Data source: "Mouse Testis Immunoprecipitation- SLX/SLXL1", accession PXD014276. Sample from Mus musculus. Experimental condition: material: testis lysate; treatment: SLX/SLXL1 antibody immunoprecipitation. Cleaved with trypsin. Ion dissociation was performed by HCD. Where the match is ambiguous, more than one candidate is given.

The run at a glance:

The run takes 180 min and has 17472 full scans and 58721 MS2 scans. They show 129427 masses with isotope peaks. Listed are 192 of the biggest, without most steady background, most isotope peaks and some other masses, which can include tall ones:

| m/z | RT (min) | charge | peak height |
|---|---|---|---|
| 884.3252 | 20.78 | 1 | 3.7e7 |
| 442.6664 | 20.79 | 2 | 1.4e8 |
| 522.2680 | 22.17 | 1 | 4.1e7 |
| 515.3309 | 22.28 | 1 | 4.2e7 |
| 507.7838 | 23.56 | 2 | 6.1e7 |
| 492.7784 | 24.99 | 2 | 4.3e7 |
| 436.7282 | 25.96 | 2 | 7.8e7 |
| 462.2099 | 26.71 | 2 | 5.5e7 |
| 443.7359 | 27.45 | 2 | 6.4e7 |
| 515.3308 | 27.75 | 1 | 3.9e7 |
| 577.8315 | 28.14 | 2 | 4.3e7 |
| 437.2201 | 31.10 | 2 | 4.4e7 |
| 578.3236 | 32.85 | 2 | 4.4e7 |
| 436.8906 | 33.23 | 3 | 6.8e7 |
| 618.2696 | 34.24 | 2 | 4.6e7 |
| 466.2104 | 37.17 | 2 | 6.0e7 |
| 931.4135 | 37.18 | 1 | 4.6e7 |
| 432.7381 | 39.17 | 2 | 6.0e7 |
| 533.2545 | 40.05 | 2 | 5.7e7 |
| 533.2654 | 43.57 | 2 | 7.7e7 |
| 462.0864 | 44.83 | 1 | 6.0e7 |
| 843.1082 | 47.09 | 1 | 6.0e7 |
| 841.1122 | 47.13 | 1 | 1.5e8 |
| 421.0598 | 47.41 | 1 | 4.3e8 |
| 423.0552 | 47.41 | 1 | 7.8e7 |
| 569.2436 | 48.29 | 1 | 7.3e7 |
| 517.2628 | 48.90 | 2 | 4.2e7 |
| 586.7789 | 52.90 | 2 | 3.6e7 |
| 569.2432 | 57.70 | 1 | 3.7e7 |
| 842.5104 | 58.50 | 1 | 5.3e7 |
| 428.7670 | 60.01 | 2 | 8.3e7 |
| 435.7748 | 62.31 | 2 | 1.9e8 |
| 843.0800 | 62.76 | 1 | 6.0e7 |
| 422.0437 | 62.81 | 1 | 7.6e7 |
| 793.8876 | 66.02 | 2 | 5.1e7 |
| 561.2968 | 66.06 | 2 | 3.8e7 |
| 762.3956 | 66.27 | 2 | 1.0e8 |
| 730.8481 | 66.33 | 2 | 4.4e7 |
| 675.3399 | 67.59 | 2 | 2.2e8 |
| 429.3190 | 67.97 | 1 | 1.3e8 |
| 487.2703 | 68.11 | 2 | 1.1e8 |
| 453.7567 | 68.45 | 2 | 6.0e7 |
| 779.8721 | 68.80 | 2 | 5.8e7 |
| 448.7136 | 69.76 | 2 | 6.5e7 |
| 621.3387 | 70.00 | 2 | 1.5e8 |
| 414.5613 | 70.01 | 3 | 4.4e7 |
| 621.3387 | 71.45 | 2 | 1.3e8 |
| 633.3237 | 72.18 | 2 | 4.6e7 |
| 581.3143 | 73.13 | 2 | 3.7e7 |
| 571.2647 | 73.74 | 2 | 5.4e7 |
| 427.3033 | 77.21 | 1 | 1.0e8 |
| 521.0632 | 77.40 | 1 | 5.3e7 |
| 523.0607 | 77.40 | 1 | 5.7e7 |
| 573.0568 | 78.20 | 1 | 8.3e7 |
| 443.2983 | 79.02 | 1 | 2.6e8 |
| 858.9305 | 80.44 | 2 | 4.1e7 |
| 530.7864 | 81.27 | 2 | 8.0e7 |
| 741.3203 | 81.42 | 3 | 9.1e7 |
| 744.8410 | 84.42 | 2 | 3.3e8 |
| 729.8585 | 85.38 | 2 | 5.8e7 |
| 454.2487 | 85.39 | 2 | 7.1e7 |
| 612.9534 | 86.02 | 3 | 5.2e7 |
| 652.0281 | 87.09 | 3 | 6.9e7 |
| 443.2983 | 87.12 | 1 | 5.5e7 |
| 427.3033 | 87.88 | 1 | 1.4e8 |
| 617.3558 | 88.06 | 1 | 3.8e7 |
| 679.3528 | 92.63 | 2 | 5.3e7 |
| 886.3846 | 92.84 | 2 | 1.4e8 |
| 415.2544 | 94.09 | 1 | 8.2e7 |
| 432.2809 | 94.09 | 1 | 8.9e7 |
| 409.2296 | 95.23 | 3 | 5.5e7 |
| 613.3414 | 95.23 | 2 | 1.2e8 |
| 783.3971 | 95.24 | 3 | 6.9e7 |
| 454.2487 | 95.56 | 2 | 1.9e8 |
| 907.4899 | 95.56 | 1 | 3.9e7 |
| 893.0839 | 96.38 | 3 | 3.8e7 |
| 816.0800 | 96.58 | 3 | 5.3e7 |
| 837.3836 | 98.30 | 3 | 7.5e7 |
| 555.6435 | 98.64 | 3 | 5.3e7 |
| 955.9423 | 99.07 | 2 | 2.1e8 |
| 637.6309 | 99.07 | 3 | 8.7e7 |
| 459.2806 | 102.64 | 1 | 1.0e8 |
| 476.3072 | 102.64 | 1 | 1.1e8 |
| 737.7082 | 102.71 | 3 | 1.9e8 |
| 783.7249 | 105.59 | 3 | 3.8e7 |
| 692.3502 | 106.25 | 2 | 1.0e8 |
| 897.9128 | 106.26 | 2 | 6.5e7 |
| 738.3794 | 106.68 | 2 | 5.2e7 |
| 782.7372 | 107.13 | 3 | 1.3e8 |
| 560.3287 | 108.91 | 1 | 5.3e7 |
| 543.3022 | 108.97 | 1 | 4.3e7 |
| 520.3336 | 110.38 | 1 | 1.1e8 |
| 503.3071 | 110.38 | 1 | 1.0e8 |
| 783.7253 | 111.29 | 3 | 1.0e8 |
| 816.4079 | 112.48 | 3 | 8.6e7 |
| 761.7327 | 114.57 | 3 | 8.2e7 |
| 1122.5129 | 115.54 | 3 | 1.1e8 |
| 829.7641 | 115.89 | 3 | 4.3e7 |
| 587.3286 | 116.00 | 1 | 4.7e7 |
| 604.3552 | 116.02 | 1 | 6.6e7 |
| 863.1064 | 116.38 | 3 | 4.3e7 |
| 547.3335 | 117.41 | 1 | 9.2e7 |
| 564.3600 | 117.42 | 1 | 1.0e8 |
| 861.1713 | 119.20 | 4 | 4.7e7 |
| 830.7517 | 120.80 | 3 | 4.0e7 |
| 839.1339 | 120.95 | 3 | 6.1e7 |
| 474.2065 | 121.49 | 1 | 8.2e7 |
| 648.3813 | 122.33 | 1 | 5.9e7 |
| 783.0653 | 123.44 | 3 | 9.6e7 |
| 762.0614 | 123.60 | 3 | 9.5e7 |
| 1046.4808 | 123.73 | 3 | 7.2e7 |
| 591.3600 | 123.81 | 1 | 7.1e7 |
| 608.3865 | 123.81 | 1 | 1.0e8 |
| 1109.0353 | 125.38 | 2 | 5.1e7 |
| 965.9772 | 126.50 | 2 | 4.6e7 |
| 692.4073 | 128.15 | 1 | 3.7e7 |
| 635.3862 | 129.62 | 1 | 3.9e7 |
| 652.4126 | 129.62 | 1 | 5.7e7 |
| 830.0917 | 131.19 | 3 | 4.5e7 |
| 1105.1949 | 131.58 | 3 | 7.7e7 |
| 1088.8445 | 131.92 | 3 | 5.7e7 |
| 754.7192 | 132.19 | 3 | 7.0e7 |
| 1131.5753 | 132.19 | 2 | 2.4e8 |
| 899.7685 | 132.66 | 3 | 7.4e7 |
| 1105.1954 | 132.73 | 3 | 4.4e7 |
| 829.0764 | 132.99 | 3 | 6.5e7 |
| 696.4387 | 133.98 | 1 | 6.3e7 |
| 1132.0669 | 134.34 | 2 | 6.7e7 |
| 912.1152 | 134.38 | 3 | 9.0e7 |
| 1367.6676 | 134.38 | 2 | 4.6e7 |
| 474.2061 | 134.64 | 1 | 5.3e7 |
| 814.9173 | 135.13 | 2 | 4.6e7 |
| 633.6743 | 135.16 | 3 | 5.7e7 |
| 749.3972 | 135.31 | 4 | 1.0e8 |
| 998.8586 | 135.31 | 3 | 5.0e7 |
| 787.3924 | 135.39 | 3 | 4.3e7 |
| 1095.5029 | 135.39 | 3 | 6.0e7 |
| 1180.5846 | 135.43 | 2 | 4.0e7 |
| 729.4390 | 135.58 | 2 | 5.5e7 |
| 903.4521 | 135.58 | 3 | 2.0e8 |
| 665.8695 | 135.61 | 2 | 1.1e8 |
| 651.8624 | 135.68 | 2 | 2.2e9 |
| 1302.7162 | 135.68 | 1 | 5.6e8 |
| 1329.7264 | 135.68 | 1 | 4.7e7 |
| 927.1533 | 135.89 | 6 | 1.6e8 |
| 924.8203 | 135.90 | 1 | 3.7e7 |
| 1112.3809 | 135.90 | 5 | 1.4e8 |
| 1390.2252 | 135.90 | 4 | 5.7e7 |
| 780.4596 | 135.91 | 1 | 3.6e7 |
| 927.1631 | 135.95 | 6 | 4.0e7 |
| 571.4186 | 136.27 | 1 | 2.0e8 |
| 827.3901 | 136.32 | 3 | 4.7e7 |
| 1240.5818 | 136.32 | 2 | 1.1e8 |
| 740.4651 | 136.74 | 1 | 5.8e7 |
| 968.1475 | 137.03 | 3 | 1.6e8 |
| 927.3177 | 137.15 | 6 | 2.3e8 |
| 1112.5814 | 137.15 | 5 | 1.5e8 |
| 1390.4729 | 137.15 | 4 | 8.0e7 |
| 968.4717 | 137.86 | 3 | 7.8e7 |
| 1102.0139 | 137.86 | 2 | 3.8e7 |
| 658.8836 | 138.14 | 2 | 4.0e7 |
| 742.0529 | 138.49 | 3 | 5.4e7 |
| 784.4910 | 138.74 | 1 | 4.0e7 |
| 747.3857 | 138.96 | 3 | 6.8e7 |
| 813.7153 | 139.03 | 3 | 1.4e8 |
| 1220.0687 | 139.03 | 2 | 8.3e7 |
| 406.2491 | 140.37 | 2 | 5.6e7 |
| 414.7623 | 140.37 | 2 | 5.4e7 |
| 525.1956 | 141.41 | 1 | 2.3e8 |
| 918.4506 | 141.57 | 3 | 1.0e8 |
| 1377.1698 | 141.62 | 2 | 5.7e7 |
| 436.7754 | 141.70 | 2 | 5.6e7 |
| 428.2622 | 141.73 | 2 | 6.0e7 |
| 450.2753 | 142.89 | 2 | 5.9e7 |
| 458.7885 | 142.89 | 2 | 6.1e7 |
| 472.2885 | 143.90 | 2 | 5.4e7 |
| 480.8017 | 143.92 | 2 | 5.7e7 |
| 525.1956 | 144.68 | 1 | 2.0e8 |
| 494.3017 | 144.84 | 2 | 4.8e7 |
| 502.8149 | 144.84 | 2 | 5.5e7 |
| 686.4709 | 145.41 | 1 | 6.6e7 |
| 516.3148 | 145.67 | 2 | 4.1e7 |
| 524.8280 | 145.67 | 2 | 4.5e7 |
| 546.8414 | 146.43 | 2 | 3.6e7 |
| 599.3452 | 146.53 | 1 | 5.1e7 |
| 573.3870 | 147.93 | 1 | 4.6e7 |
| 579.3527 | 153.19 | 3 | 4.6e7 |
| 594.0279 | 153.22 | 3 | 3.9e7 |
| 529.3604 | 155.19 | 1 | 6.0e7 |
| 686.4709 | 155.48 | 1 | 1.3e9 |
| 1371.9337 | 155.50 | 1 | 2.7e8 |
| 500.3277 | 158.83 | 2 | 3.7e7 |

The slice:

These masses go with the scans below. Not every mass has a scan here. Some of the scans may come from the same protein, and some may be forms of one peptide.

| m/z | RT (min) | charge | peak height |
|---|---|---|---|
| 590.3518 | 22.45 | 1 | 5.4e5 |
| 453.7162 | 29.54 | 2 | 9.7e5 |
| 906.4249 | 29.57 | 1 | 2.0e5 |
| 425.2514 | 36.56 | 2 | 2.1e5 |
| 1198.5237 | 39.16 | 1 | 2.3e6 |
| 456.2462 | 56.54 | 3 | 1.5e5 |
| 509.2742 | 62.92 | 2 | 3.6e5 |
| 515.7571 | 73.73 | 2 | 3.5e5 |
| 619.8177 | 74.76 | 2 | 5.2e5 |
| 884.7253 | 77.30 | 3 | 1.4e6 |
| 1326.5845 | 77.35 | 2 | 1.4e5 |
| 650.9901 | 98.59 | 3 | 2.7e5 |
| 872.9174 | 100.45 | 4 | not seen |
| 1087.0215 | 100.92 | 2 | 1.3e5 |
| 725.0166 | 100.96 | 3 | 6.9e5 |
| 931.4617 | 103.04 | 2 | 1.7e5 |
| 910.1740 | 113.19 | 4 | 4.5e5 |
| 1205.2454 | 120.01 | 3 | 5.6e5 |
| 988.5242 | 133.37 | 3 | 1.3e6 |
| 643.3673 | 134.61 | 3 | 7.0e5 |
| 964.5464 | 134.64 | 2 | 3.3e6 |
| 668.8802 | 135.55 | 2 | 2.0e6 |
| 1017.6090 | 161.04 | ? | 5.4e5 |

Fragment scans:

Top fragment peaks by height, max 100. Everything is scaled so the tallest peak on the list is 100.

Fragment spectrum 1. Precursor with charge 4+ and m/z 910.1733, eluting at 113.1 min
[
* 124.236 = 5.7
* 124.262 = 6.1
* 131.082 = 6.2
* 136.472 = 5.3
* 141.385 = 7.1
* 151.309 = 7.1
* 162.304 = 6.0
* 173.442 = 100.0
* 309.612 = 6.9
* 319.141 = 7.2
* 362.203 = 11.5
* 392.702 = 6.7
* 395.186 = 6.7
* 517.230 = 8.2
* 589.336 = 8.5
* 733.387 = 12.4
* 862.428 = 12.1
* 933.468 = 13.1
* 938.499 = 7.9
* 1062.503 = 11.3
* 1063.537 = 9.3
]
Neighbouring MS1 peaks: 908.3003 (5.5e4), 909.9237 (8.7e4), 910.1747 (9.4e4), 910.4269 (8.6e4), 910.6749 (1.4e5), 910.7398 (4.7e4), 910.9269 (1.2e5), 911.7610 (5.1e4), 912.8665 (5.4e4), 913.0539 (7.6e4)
Likeliest peptide: SAQETPESSLAGSPDTESPVLVNDYEAESGNISQK with an M+1 precursor
Confidence: 0.60
Other candidates: something unlisted (confidence 0.40)
Source protein: Pericentriolar material 1 protein (Pcm1, Q9R0L6), if the peptide is right
Peak assignments: a2 at 131.082, y3 at 362.203, b5 at 517.230, y5 at 589.336, y7 at 733.387, y8 at 862.428, y9 at 933.468, y10 at 1062.503

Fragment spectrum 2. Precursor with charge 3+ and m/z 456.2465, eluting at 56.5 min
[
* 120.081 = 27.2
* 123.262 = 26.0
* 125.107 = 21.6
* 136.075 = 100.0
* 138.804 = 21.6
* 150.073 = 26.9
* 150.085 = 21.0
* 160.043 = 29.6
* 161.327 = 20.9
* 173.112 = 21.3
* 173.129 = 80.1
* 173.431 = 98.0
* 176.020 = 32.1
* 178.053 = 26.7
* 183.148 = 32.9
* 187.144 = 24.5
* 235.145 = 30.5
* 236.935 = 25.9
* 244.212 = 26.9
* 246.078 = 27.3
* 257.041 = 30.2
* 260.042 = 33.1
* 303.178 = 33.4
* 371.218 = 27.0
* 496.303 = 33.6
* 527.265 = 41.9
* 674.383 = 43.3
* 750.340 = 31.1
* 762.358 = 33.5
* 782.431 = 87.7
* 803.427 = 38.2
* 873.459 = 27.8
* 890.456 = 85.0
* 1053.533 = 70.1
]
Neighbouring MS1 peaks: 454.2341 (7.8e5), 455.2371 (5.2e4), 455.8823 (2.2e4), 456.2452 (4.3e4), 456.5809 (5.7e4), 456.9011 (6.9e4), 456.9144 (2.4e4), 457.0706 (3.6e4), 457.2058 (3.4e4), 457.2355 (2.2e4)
Likeliest peptide: LTVYSEEELRK
Confidence: 0.90
Source protein: Pericentriolar material 1 protein (Pcm1, Q9R0L6)
Peak assignments: Y immonium at 136.075, a2 at 187.144, y8++ at 527.265, y5 at 674.383, y6 at 803.427, y7 at 890.456, y8 at 1053.533

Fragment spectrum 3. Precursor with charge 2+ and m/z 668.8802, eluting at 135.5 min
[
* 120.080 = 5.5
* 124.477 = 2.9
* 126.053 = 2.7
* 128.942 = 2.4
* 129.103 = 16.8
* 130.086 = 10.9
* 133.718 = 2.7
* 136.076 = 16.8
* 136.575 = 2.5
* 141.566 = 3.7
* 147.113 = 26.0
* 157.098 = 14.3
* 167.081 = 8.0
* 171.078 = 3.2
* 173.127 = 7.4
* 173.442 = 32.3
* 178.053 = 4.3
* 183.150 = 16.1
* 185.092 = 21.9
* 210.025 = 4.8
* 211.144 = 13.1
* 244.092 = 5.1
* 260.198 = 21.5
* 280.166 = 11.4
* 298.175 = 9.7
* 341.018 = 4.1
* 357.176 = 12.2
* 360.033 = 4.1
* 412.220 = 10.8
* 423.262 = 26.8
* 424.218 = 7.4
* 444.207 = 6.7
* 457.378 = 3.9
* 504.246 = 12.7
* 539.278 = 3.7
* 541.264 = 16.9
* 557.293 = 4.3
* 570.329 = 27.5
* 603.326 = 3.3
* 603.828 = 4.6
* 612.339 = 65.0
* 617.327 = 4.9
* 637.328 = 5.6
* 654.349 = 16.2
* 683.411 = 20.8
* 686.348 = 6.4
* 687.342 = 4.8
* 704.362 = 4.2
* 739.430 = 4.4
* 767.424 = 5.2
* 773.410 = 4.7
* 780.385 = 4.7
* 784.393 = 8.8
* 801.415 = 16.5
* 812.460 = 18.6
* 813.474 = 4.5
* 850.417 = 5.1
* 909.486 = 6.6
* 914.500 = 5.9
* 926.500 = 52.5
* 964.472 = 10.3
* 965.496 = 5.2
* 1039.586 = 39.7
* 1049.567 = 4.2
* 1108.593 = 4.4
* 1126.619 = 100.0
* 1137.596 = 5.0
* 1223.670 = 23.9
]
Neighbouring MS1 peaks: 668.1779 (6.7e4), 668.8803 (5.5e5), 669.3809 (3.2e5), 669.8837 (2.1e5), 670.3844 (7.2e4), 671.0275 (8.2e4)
Likeliest peptide: IPSLNELFYLK
Confidence: 0.99
Source protein: Cilia- and flagella-associated protein 410 (Cfap410, Q8C6G1)
Peak assignments: F immonium at 120.080, y1-H2O at 129.103, y1-NH3 at 130.086, Y immonium at 136.076, y1 at 147.113, internal PS-CO at 157.098, internal PS-H2O at 167.081, a2 at 183.150, internal PS at 185.092, b2 at 211.144, internal NE at 244.092, y2 at 260.198, b3-H2O at 280.166, b3 at 298.175, internal LNE at 357.176, internal PSLN at 412.220, y3 at 423.262, internal SLNE at 444.207, internal NELF at 504.246, internal PSLNE at 541.264, y4 at 570.329, y10-H2O++ at 603.326, y10-NH3++ at 603.828, y10++ at 612.339, b6-NH3 at 637.328, b6 at 654.349, y5 at 683.411, b7 at 767.424, y6 at 812.460, b8 at 914.500, y7 at 926.500, y8 at 1039.586, y9 at 1126.619, y10 at 1223.670

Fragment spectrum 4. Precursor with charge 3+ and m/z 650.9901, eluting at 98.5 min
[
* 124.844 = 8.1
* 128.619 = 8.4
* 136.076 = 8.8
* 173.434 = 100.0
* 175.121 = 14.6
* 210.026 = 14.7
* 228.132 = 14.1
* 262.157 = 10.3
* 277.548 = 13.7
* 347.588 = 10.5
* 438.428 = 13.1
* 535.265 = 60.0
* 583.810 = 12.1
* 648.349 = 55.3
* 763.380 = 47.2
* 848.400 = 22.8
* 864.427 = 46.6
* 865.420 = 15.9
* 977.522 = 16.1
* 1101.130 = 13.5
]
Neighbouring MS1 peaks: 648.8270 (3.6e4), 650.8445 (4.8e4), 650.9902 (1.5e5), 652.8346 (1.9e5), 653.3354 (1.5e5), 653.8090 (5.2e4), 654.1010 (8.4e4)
Likeliest peptide: KLNC[Carbamidomethyl]WGSQLTDISIC[Carbamidomethyl]R
Confidence: 0.90
Source protein: Cilia- and flagella-associated protein 410 (Cfap410, Q8C6G1)
Peak assignments: y1 at 175.121, y4 at 535.265, y5 at 648.349, y6 at 763.380, y7 at 864.427, y8 at 977.522

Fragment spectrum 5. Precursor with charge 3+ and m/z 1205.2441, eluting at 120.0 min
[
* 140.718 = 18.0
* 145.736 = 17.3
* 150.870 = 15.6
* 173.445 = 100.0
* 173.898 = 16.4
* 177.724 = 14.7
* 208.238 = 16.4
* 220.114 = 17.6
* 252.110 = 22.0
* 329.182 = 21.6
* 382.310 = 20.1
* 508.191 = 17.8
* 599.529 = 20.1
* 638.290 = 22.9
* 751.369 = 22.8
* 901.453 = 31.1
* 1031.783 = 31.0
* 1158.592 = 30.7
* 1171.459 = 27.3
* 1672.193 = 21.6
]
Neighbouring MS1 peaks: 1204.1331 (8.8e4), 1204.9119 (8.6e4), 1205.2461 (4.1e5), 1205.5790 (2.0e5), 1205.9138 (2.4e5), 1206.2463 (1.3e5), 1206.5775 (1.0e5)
Likeliest peptide: NHLSGEIC[Carbamidomethyl]EMQTEELAGNSQILKEPETVGAQSI with an M+1 precursor
Confidence: 0.55
Other candidates: something unlisted (confidence 0.45)
Source protein: Pericentriolar material 1 protein (Pcm1, Q9R0L6), if the peptide is right
Peak assignments: b2 at 252.110, y3-H2O at 329.182, b6 at 638.290, b7 at 751.369, y9 at 901.453, y11 at 1158.592, b10 at 1171.459

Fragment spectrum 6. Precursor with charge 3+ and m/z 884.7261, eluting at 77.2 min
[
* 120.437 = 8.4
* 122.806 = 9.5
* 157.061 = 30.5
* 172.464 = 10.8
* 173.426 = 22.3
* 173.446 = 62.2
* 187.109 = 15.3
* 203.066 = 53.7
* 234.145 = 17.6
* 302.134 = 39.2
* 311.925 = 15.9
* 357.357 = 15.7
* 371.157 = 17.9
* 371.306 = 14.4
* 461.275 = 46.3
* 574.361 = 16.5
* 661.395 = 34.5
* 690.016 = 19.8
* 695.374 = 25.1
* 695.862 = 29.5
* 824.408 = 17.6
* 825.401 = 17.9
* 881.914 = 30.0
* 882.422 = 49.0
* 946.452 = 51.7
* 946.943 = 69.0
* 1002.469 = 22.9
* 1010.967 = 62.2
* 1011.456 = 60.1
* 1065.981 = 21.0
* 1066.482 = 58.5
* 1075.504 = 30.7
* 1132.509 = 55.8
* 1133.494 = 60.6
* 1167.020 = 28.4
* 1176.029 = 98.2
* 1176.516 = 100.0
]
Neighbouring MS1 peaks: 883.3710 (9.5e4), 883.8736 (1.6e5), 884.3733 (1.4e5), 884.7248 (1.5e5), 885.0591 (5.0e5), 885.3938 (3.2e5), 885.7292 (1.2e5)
Likeliest peptide: SDVSDQEEDEESERC[Carbamidomethyl]PVSINLSK
Confidence: 0.99
Source protein: Pericentriolar material 1 protein (Pcm1, Q9R0L6)
Peak assignments: internal VS at 187.109, b2 at 203.066, y2 at 234.145, b3 at 302.134, b4-H2O at 371.157, y4 at 461.275, y5 at 574.361, y6 at 661.395, y12++ at 695.374, y14++ at 824.408, y15++ at 881.914, y15++ isotope at 882.422, y16++ at 946.452, y17-NH3++ at 1002.469, y17++ at 1010.967, y18-H2O++ at 1065.981, y18-NH3++ at 1066.482, y19++ at 1132.509, y20-H2O++ at 1167.020, y20++ at 1176.029

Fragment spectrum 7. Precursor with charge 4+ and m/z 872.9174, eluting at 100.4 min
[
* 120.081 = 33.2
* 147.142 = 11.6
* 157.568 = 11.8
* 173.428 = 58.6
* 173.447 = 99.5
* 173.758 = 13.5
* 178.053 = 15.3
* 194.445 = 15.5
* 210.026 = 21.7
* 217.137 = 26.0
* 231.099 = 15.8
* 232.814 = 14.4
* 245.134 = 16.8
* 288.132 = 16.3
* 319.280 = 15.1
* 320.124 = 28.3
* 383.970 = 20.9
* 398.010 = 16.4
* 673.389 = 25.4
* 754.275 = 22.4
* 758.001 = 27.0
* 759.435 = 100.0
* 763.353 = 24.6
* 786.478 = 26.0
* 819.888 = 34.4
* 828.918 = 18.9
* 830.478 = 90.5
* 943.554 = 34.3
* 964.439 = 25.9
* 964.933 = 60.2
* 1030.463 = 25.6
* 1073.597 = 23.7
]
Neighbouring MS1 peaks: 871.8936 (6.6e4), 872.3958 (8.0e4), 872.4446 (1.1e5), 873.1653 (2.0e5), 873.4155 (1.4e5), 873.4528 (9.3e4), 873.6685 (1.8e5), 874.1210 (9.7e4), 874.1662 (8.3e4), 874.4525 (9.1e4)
Likeliest peptide: MIEEEQKNHLSGEIC[Carbamidomethyl]EMQTEELAGNSQILK
Confidence: 0.60
Other candidates: something unlisted (confidence 0.40)
Source protein: Pericentriolar material 1 protein (Pcm1, Q9R0L6), if the peptide is right
Peak assignments: a2 at 217.137, b2 at 245.134, y7 at 759.435, b13++ at 763.353, b14++ at 819.888, y8 at 830.478, y9 at 943.554, b16++ at 964.439

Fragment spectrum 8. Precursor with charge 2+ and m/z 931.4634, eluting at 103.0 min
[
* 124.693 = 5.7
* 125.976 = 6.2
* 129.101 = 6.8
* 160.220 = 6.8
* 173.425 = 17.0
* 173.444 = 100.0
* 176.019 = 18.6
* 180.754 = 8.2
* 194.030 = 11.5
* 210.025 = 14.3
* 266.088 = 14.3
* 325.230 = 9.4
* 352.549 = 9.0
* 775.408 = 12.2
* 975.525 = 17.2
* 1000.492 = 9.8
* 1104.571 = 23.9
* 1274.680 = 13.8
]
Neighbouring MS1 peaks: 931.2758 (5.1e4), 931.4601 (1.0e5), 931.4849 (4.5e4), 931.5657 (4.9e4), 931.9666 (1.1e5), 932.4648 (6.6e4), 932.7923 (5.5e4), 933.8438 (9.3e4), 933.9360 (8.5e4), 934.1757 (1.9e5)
Likeliest peptide: ELDTEGLETVQQTVGSR
Confidence: 0.90
Source protein: Cilia- and flagella-associated protein 410 (Cfap410, Q8C6G1)
Peak assignments: y7 at 775.408, y9 at 975.525, y10 at 1104.571, y12 at 1274.680

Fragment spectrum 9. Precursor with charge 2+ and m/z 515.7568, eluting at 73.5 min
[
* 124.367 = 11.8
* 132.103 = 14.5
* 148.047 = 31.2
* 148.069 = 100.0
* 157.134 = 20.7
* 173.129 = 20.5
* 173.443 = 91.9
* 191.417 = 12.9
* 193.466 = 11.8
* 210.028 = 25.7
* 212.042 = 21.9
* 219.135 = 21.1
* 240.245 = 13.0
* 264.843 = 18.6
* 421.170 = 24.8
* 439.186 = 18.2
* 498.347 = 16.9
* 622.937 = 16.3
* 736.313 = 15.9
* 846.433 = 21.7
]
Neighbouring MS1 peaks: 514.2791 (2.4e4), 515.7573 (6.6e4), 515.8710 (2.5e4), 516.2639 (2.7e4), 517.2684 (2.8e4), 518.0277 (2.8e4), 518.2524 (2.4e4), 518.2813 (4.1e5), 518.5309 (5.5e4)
Likeliest peptide: EPETVGAQSI
Confidence: 0.60
Other candidates: something unlisted (confidence 0.40)
Source protein: Pericentriolar material 1 protein (Pcm1, Q9R0L6), if the peptide is right
Peak assignments: y1 at 132.103, y2 at 219.135, b4-H2O at 439.186

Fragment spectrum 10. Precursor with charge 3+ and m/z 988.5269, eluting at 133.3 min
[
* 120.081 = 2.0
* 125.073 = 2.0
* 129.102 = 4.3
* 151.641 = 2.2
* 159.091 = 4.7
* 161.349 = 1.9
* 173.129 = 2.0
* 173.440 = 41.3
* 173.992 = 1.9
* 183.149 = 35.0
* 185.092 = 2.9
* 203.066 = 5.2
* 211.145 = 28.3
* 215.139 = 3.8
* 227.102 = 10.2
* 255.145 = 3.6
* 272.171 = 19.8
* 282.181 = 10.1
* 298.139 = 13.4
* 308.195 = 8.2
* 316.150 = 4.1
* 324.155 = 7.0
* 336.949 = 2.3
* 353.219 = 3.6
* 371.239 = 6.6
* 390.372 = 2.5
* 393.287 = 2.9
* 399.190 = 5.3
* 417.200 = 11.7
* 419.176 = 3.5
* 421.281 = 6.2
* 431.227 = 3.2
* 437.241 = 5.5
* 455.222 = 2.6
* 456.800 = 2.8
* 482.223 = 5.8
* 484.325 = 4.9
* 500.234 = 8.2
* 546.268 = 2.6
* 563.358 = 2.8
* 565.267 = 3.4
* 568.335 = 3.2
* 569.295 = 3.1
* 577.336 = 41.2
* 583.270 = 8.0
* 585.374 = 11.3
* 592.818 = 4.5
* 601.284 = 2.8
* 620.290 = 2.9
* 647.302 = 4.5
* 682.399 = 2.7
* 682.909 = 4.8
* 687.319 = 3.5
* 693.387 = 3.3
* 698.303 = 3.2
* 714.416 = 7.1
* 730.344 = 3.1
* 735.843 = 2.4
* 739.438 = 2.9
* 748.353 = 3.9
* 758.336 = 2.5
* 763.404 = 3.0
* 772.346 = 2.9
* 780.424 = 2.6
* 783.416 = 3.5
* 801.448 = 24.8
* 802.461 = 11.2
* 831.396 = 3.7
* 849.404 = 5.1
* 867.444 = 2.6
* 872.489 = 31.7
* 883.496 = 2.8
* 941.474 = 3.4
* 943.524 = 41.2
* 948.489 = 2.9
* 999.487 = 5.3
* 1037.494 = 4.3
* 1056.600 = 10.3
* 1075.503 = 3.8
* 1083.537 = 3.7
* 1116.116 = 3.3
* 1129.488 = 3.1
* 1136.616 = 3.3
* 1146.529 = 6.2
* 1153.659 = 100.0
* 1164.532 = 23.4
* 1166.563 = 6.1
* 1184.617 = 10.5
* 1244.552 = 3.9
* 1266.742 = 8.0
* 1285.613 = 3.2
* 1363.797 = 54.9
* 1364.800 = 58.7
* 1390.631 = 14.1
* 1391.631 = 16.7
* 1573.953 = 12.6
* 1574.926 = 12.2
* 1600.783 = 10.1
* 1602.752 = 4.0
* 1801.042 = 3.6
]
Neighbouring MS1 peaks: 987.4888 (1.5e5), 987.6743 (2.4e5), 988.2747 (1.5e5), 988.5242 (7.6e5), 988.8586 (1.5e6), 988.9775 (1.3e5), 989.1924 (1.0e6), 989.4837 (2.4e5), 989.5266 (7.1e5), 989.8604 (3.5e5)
Likeliest peptide: DSLTTTDSSKQPEPLPLPLAASETLVPR
Confidence: 0.99
Source protein: Pericentriolar material 1 protein (Pcm1, Q9R0L6)
Peak assignments: internal PL-CO at 183.149, b2 at 203.066, internal PL at 211.145, internal LT at 215.139, internal PE at 227.102, y2-NH3 at 255.145, y2 at 272.171, internal PLA at 282.181, b3-H2O at 298.139, internal PLP at 308.195, b3 at 316.150, internal PEP at 324.155, internal PLAA at 353.219, y3 at 371.239, b4-H2O at 399.190, b4 at 417.200, internal TTTD at 419.176, internal PLPL at 421.281, internal SSKQ at 431.227, internal PEPL at 437.241, y4 at 484.325, b5-H2O at 500.234, internal PLPLAA at 563.358, y5-NH3 at 568.335, internal PLAASE at 569.295, y11++ at 577.336, y5 at 585.374, b6-H2O at 601.284, y13++ at 682.399, b13-NH3++ at 687.319, y6 at 714.416, b14-NH3++ at 735.843, y7 at 801.448, b16++ at 849.404, y8 at 872.489, y9 at 943.524, y10 at 1056.600, y11-NH3 at 1136.616, b11-H2O at 1146.529, y11 at 1153.659, b11 at 1164.532, b12-NH3 at 1244.552, y12 at 1266.742, y13 at 1363.797, y13 isotope at 1364.800, b13 at 1390.631, b13 isotope at 1391.631, y15 at 1573.953, b15 at 1600.783

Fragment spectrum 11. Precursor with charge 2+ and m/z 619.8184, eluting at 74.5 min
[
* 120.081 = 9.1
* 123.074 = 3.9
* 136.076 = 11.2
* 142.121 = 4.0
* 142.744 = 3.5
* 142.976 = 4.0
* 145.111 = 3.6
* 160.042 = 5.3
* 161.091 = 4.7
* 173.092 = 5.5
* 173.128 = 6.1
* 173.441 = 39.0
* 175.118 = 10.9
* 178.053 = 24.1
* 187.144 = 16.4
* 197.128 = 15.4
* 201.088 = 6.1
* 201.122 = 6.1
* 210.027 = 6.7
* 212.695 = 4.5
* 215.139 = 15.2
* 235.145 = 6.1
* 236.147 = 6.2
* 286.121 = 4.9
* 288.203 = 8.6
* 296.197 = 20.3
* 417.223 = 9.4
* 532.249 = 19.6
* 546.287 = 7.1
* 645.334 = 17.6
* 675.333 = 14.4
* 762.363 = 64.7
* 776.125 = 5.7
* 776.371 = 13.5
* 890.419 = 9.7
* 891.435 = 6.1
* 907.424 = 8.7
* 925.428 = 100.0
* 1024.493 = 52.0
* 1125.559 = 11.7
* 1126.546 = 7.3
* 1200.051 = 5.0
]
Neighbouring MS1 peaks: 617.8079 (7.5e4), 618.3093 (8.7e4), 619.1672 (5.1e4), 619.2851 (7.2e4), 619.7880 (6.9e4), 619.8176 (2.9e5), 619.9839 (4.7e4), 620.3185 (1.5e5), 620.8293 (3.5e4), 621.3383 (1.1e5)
Compared with scan 2, this peptide measures about 128.10 Da lighter. Moved by the same mass: that scan's y5 to 546.287 (y4 here), y6 to 675.333 (y5 here), y7 to 762.363 (y6 here), y8 to 925.428 (y7 here).
Likeliest peptide: LTVYSEEELR
Confidence: 0.99
Source protein: Pericentriolar material 1 protein (Pcm1, Q9R0L6)
Peak assignments: Y immonium at 136.076, internal TV-CO at 173.128, y1 at 175.118, a2 at 187.144, b2-H2O at 197.128, internal TV at 201.122, b2 at 215.139, y2 at 288.203, b3-H2O at 296.197, y4 at 546.287, y5 at 675.333, y6 at 762.363, y7-H2O at 907.424, y7 at 925.428, y8 at 1024.493
Further peaks fit a co-eluting peptide: EAFNMIDQNR, charge 2, m/z 619.29; its peaks: b2 at 201.088, y3 at 417.223, y4 at 532.249, y5 at 645.334, y6 at 776.371, y7 at 890.419

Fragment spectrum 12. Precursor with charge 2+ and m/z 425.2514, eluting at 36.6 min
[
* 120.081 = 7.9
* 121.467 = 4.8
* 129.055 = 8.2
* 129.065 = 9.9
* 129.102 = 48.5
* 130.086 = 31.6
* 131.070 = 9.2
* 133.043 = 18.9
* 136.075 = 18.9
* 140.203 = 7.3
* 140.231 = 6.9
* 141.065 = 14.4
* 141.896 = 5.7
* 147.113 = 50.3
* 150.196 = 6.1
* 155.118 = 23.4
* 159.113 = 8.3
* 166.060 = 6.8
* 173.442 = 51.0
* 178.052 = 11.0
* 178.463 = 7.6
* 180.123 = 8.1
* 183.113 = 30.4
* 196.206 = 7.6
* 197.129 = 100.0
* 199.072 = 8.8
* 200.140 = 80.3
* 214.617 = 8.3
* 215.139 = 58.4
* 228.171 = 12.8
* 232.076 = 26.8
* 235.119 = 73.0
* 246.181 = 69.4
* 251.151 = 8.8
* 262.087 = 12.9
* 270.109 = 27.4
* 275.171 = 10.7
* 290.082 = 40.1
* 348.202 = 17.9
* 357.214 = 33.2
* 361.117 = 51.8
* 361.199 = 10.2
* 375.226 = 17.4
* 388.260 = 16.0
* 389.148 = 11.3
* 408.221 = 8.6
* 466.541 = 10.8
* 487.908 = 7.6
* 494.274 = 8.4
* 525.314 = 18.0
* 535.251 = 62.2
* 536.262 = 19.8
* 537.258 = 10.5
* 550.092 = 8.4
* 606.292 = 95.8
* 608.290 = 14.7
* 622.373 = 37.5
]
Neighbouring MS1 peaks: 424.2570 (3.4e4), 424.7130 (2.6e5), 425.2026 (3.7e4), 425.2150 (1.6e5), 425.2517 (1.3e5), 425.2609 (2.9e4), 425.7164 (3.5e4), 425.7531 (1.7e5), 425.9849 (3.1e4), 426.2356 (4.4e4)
Likeliest peptide: NLPHLQK
Confidence: 0.95
Source protein: Cilia- and flagella-associated protein 410 (Cfap410, Q8C6G1)
Peak assignments: y1-H2O at 129.102, y1-NH3 at 130.086, y1 at 147.113, a2 at 200.140, y2 at 275.171, y3 at 388.260, y4 at 525.314, y5 at 622.373

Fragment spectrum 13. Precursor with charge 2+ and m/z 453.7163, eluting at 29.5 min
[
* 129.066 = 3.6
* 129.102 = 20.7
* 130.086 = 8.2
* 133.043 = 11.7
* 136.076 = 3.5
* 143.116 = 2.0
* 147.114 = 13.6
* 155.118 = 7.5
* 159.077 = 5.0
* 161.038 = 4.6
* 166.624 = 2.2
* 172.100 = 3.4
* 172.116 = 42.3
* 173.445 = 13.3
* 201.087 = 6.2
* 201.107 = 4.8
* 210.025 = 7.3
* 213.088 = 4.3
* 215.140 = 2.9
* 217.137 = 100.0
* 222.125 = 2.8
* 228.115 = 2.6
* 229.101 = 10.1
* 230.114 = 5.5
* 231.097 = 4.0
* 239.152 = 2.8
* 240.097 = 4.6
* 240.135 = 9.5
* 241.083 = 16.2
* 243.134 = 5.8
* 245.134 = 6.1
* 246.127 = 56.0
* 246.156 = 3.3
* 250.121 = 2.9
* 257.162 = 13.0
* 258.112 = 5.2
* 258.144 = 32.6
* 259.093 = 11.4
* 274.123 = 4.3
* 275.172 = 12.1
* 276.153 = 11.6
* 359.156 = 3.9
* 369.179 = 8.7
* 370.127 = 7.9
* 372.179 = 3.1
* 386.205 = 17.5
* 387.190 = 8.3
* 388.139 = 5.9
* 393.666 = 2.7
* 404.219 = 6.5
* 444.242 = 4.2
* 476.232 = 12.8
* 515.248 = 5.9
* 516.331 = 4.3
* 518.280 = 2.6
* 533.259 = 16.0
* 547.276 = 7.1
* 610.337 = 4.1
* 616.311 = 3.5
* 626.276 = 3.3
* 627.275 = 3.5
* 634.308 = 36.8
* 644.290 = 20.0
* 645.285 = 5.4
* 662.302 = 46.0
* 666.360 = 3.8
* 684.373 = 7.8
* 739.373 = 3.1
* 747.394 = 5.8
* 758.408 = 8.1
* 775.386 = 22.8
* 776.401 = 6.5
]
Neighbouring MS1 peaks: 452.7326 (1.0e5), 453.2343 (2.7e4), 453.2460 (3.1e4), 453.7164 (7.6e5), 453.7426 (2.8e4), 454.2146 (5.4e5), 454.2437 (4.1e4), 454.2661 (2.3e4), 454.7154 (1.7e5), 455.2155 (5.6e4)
Likeliest peptide: MIEEEQK
Confidence: 0.99
Source protein: Pericentriolar material 1 protein (Pcm1, Q9R0L6)
Peak assignments: y1-H2O at 129.102, y1-NH3 at 130.086, y1 at 147.114, internal IE-CO at 215.140, a2 at 217.137, internal EQ-CO at 230.114, internal EE-CO at 231.097, internal EQ-H2O at 240.097, internal EE-H2O at 241.083, internal IE at 243.134, b2 at 245.134, y2-H2O at 257.162, internal EQ at 258.112, y2-NH3 at 258.144, internal EE at 259.093, y2 at 275.172, internal EEE-H2O at 370.127, internal IEE at 372.179, y3-H2O at 386.205, y3-NH3 at 387.190, internal EEE at 388.139, y3 at 404.219, y4-H2O at 515.248, y4 at 533.259, y5-H2O at 644.290, y5 at 662.302, y6 at 775.386

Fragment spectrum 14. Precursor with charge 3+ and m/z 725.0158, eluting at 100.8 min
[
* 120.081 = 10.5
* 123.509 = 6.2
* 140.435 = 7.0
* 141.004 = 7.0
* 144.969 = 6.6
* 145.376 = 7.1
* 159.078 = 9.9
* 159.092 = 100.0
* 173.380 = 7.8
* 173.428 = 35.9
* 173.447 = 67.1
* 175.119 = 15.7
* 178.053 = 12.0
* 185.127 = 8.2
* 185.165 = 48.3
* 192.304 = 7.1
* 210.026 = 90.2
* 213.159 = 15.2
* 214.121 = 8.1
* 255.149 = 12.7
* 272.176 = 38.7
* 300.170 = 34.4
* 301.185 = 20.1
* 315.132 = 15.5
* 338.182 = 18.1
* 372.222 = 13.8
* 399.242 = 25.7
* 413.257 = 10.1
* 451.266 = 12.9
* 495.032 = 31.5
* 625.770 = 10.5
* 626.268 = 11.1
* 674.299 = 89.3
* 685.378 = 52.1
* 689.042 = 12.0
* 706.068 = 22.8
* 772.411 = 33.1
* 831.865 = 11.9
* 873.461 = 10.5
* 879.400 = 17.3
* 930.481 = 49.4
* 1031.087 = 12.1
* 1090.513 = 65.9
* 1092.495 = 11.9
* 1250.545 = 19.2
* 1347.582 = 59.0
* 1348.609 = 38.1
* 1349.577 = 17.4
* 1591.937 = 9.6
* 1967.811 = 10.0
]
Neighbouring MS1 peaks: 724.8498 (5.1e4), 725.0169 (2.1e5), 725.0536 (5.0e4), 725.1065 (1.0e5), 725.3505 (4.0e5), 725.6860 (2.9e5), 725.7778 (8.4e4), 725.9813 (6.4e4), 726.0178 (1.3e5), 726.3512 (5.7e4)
Likeliest peptide: VLWLAENPC[Carbamidomethyl]C[Carbamidomethyl]GTSPHLYR
Confidence: 0.99
Source protein: Cilia- and flagella-associated protein 410 (Cfap410, Q8C6G1)
Peak assignments: internal GT at 159.078, W immonium at 159.092, y1 at 175.119, internal LA at 185.127, a2 at 185.165, b2 at 213.159, internal LW-CO at 272.176, internal LW at 300.170, internal AEN at 315.132, y2 at 338.182, b3 at 399.242, internal LWL at 413.257, y3 at 451.266, y10++ at 625.770, y10++ isotope at 626.268, y11++ at 674.299, y5 at 685.378, y6 at 772.411, y7 at 873.461, y15-NH3++ at 879.400, y8 at 930.481, y9 at 1090.513, y10 at 1250.545, y11 at 1347.582

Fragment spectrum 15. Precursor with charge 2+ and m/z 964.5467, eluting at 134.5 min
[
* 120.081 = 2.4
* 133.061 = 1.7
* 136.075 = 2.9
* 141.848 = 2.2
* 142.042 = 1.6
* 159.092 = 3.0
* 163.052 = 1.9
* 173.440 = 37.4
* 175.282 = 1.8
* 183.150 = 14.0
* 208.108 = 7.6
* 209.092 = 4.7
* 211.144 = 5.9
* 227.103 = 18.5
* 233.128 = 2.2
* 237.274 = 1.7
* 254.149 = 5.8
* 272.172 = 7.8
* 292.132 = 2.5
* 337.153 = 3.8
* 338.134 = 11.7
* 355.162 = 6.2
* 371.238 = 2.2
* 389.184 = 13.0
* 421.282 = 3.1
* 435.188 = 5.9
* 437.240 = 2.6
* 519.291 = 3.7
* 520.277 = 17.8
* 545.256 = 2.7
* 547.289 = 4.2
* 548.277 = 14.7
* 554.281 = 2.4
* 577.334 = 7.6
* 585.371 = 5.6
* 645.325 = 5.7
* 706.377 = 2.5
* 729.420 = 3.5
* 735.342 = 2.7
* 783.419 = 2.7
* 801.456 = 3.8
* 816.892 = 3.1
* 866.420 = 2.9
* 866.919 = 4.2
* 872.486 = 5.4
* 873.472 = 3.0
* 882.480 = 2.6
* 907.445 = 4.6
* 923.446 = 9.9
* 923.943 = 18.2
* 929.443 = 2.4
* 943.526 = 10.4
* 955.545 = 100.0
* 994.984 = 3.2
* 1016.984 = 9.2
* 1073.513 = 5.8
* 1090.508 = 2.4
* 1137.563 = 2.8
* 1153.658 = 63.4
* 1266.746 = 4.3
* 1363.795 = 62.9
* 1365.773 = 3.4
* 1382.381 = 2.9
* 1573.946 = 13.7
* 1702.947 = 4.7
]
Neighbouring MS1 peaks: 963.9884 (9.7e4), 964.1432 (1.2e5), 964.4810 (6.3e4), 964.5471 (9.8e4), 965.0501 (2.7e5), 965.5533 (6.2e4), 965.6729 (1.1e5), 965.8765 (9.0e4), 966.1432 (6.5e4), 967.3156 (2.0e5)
Relative to scan 10, the neutral mass is about 1035.48 Da lighter. The peaks in common include that scan's y5, y7, y9, y11, y11++, y12, y13 and y15.
Likeliest peptide: QPEPLPLPLAASETLVPR
Confidence: 0.99
Source protein: Pericentriolar material 1 protein (Pcm1, Q9R0L6)
Peak assignments: internal PL-CO at 183.150, b2-H2O at 208.108, b2-NH3 at 209.092, internal PL at 211.144, internal PE at 227.103, y2 at 272.172, b3-H2O at 337.153, b3-NH3 at 338.134, b3 at 355.162, y3 at 371.238, internal PLPL at 421.282, b4-NH3 at 435.188, internal PEPL at 437.240, b5-H2O at 547.289, b5-NH3 at 548.277, y11++ at 577.334, y5 at 585.371, b6-NH3 at 645.325, y7 at 801.456, b8 at 872.486, y9 at 943.526, precursor-H2O++ at 955.545, y11 at 1153.658, y12 at 1266.746, y13 at 1363.795, y15 at 1573.946, y16 at 1702.947

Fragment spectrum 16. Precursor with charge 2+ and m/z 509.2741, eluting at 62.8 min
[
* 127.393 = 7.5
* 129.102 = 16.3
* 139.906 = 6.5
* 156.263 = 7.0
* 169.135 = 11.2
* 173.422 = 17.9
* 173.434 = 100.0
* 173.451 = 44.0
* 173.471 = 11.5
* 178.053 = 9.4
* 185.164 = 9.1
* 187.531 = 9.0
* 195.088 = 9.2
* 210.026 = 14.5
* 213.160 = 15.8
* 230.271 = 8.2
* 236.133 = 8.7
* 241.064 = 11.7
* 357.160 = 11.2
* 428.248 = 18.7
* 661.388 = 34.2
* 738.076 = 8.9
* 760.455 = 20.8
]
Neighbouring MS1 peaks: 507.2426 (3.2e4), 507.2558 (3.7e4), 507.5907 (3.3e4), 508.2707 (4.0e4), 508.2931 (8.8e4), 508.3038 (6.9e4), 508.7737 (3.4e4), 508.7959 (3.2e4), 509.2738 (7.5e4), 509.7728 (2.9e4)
Likeliest peptide: C[Carbamidomethyl]PVSINLSK
Confidence: 0.90
Source protein: Pericentriolar material 1 protein (Pcm1, Q9R0L6)
Peak assignments: y1-H2O at 129.102, b3 at 357.160, y6 at 661.388, y7 at 760.455

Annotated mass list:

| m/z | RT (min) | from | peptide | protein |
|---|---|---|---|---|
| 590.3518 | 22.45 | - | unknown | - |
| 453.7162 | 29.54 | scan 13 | MIEEEQK | Pcm1 |
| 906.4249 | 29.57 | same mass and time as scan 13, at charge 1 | MIEEEQK | Pcm1 |
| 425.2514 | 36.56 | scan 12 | NLPHLQK | Cfap410 |
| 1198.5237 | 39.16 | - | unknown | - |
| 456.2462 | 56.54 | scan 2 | LTVYSEEELRK | Pcm1 |
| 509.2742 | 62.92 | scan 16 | C[Carbamidomethyl]PVSINLSK | Pcm1 |
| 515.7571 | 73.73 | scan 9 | EPETVGAQSI (uncertain) | Pcm1, if the peptide is right |
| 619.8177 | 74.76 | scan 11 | LTVYSEEELR | Pcm1 |
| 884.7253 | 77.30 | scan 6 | SDVSDQEEDEESERC[Carbamidomethyl]PVSINLSK | Pcm1 |
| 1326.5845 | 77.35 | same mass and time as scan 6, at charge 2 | SDVSDQEEDEESERC[Carbamidomethyl]PVSINLSK | Pcm1 |
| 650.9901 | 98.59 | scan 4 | KLNC[Carbamidomethyl]WGSQLTDISIC[Carbamidomethyl]R | Cfap410 |
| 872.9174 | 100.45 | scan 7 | MIEEEQKNHLSGEIC[Carbamidomethyl]EMQTEELAGNSQILK (uncertain) | Pcm1, if the peptide is right |
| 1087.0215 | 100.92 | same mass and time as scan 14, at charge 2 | VLWLAENPC[Carbamidomethyl]C[Carbamidomethyl]GTSPHLYR | Cfap410 |
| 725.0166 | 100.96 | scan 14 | VLWLAENPC[Carbamidomethyl]C[Carbamidomethyl]GTSPHLYR | Cfap410 |
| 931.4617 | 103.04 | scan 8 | ELDTEGLETVQQTVGSR | Cfap410 |
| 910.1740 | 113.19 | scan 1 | SAQETPESSLAGSPDTESPVLVNDYEAESGNISQK with an M+1 precursor (uncertain) | Pcm1, if the peptide is right |
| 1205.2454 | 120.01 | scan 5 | NHLSGEIC[Carbamidomethyl]EMQTEELAGNSQILKEPETVGAQSI with an M+1 precursor (uncertain) | Pcm1, if the peptide is right |
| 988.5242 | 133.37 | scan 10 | DSLTTTDSSKQPEPLPLPLAASETLVPR | Pcm1 |
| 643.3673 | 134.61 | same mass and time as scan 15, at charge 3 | QPEPLPLPLAASETLVPR | Pcm1 |
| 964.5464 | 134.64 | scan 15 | QPEPLPLPLAASETLVPR | Pcm1 |
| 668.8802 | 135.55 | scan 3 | IPSLNELFYLK | Cfap410 |
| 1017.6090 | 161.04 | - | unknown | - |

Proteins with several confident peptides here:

- Scans 2, 6, 10, 11, 13, 15 and 16: 7 peptides of Pericentriolar material 1 protein (Pcm1, Q9R0L6). These scans cover residues 1766-1788, 1891-1918, 1974-1984 and 1986-1992 of its 2025 residues. Scans 1, 5, 7 and 9 may belong here too.
- Scans 3, 4, 8, 12 and 14: 5 peptides of Cilia- and flagella-associated protein 410 (Cfap410, Q8C6G1). These scans cover residues 22-37, 74-84, 91-108, 114-120 and 219-235 of its 249 residues.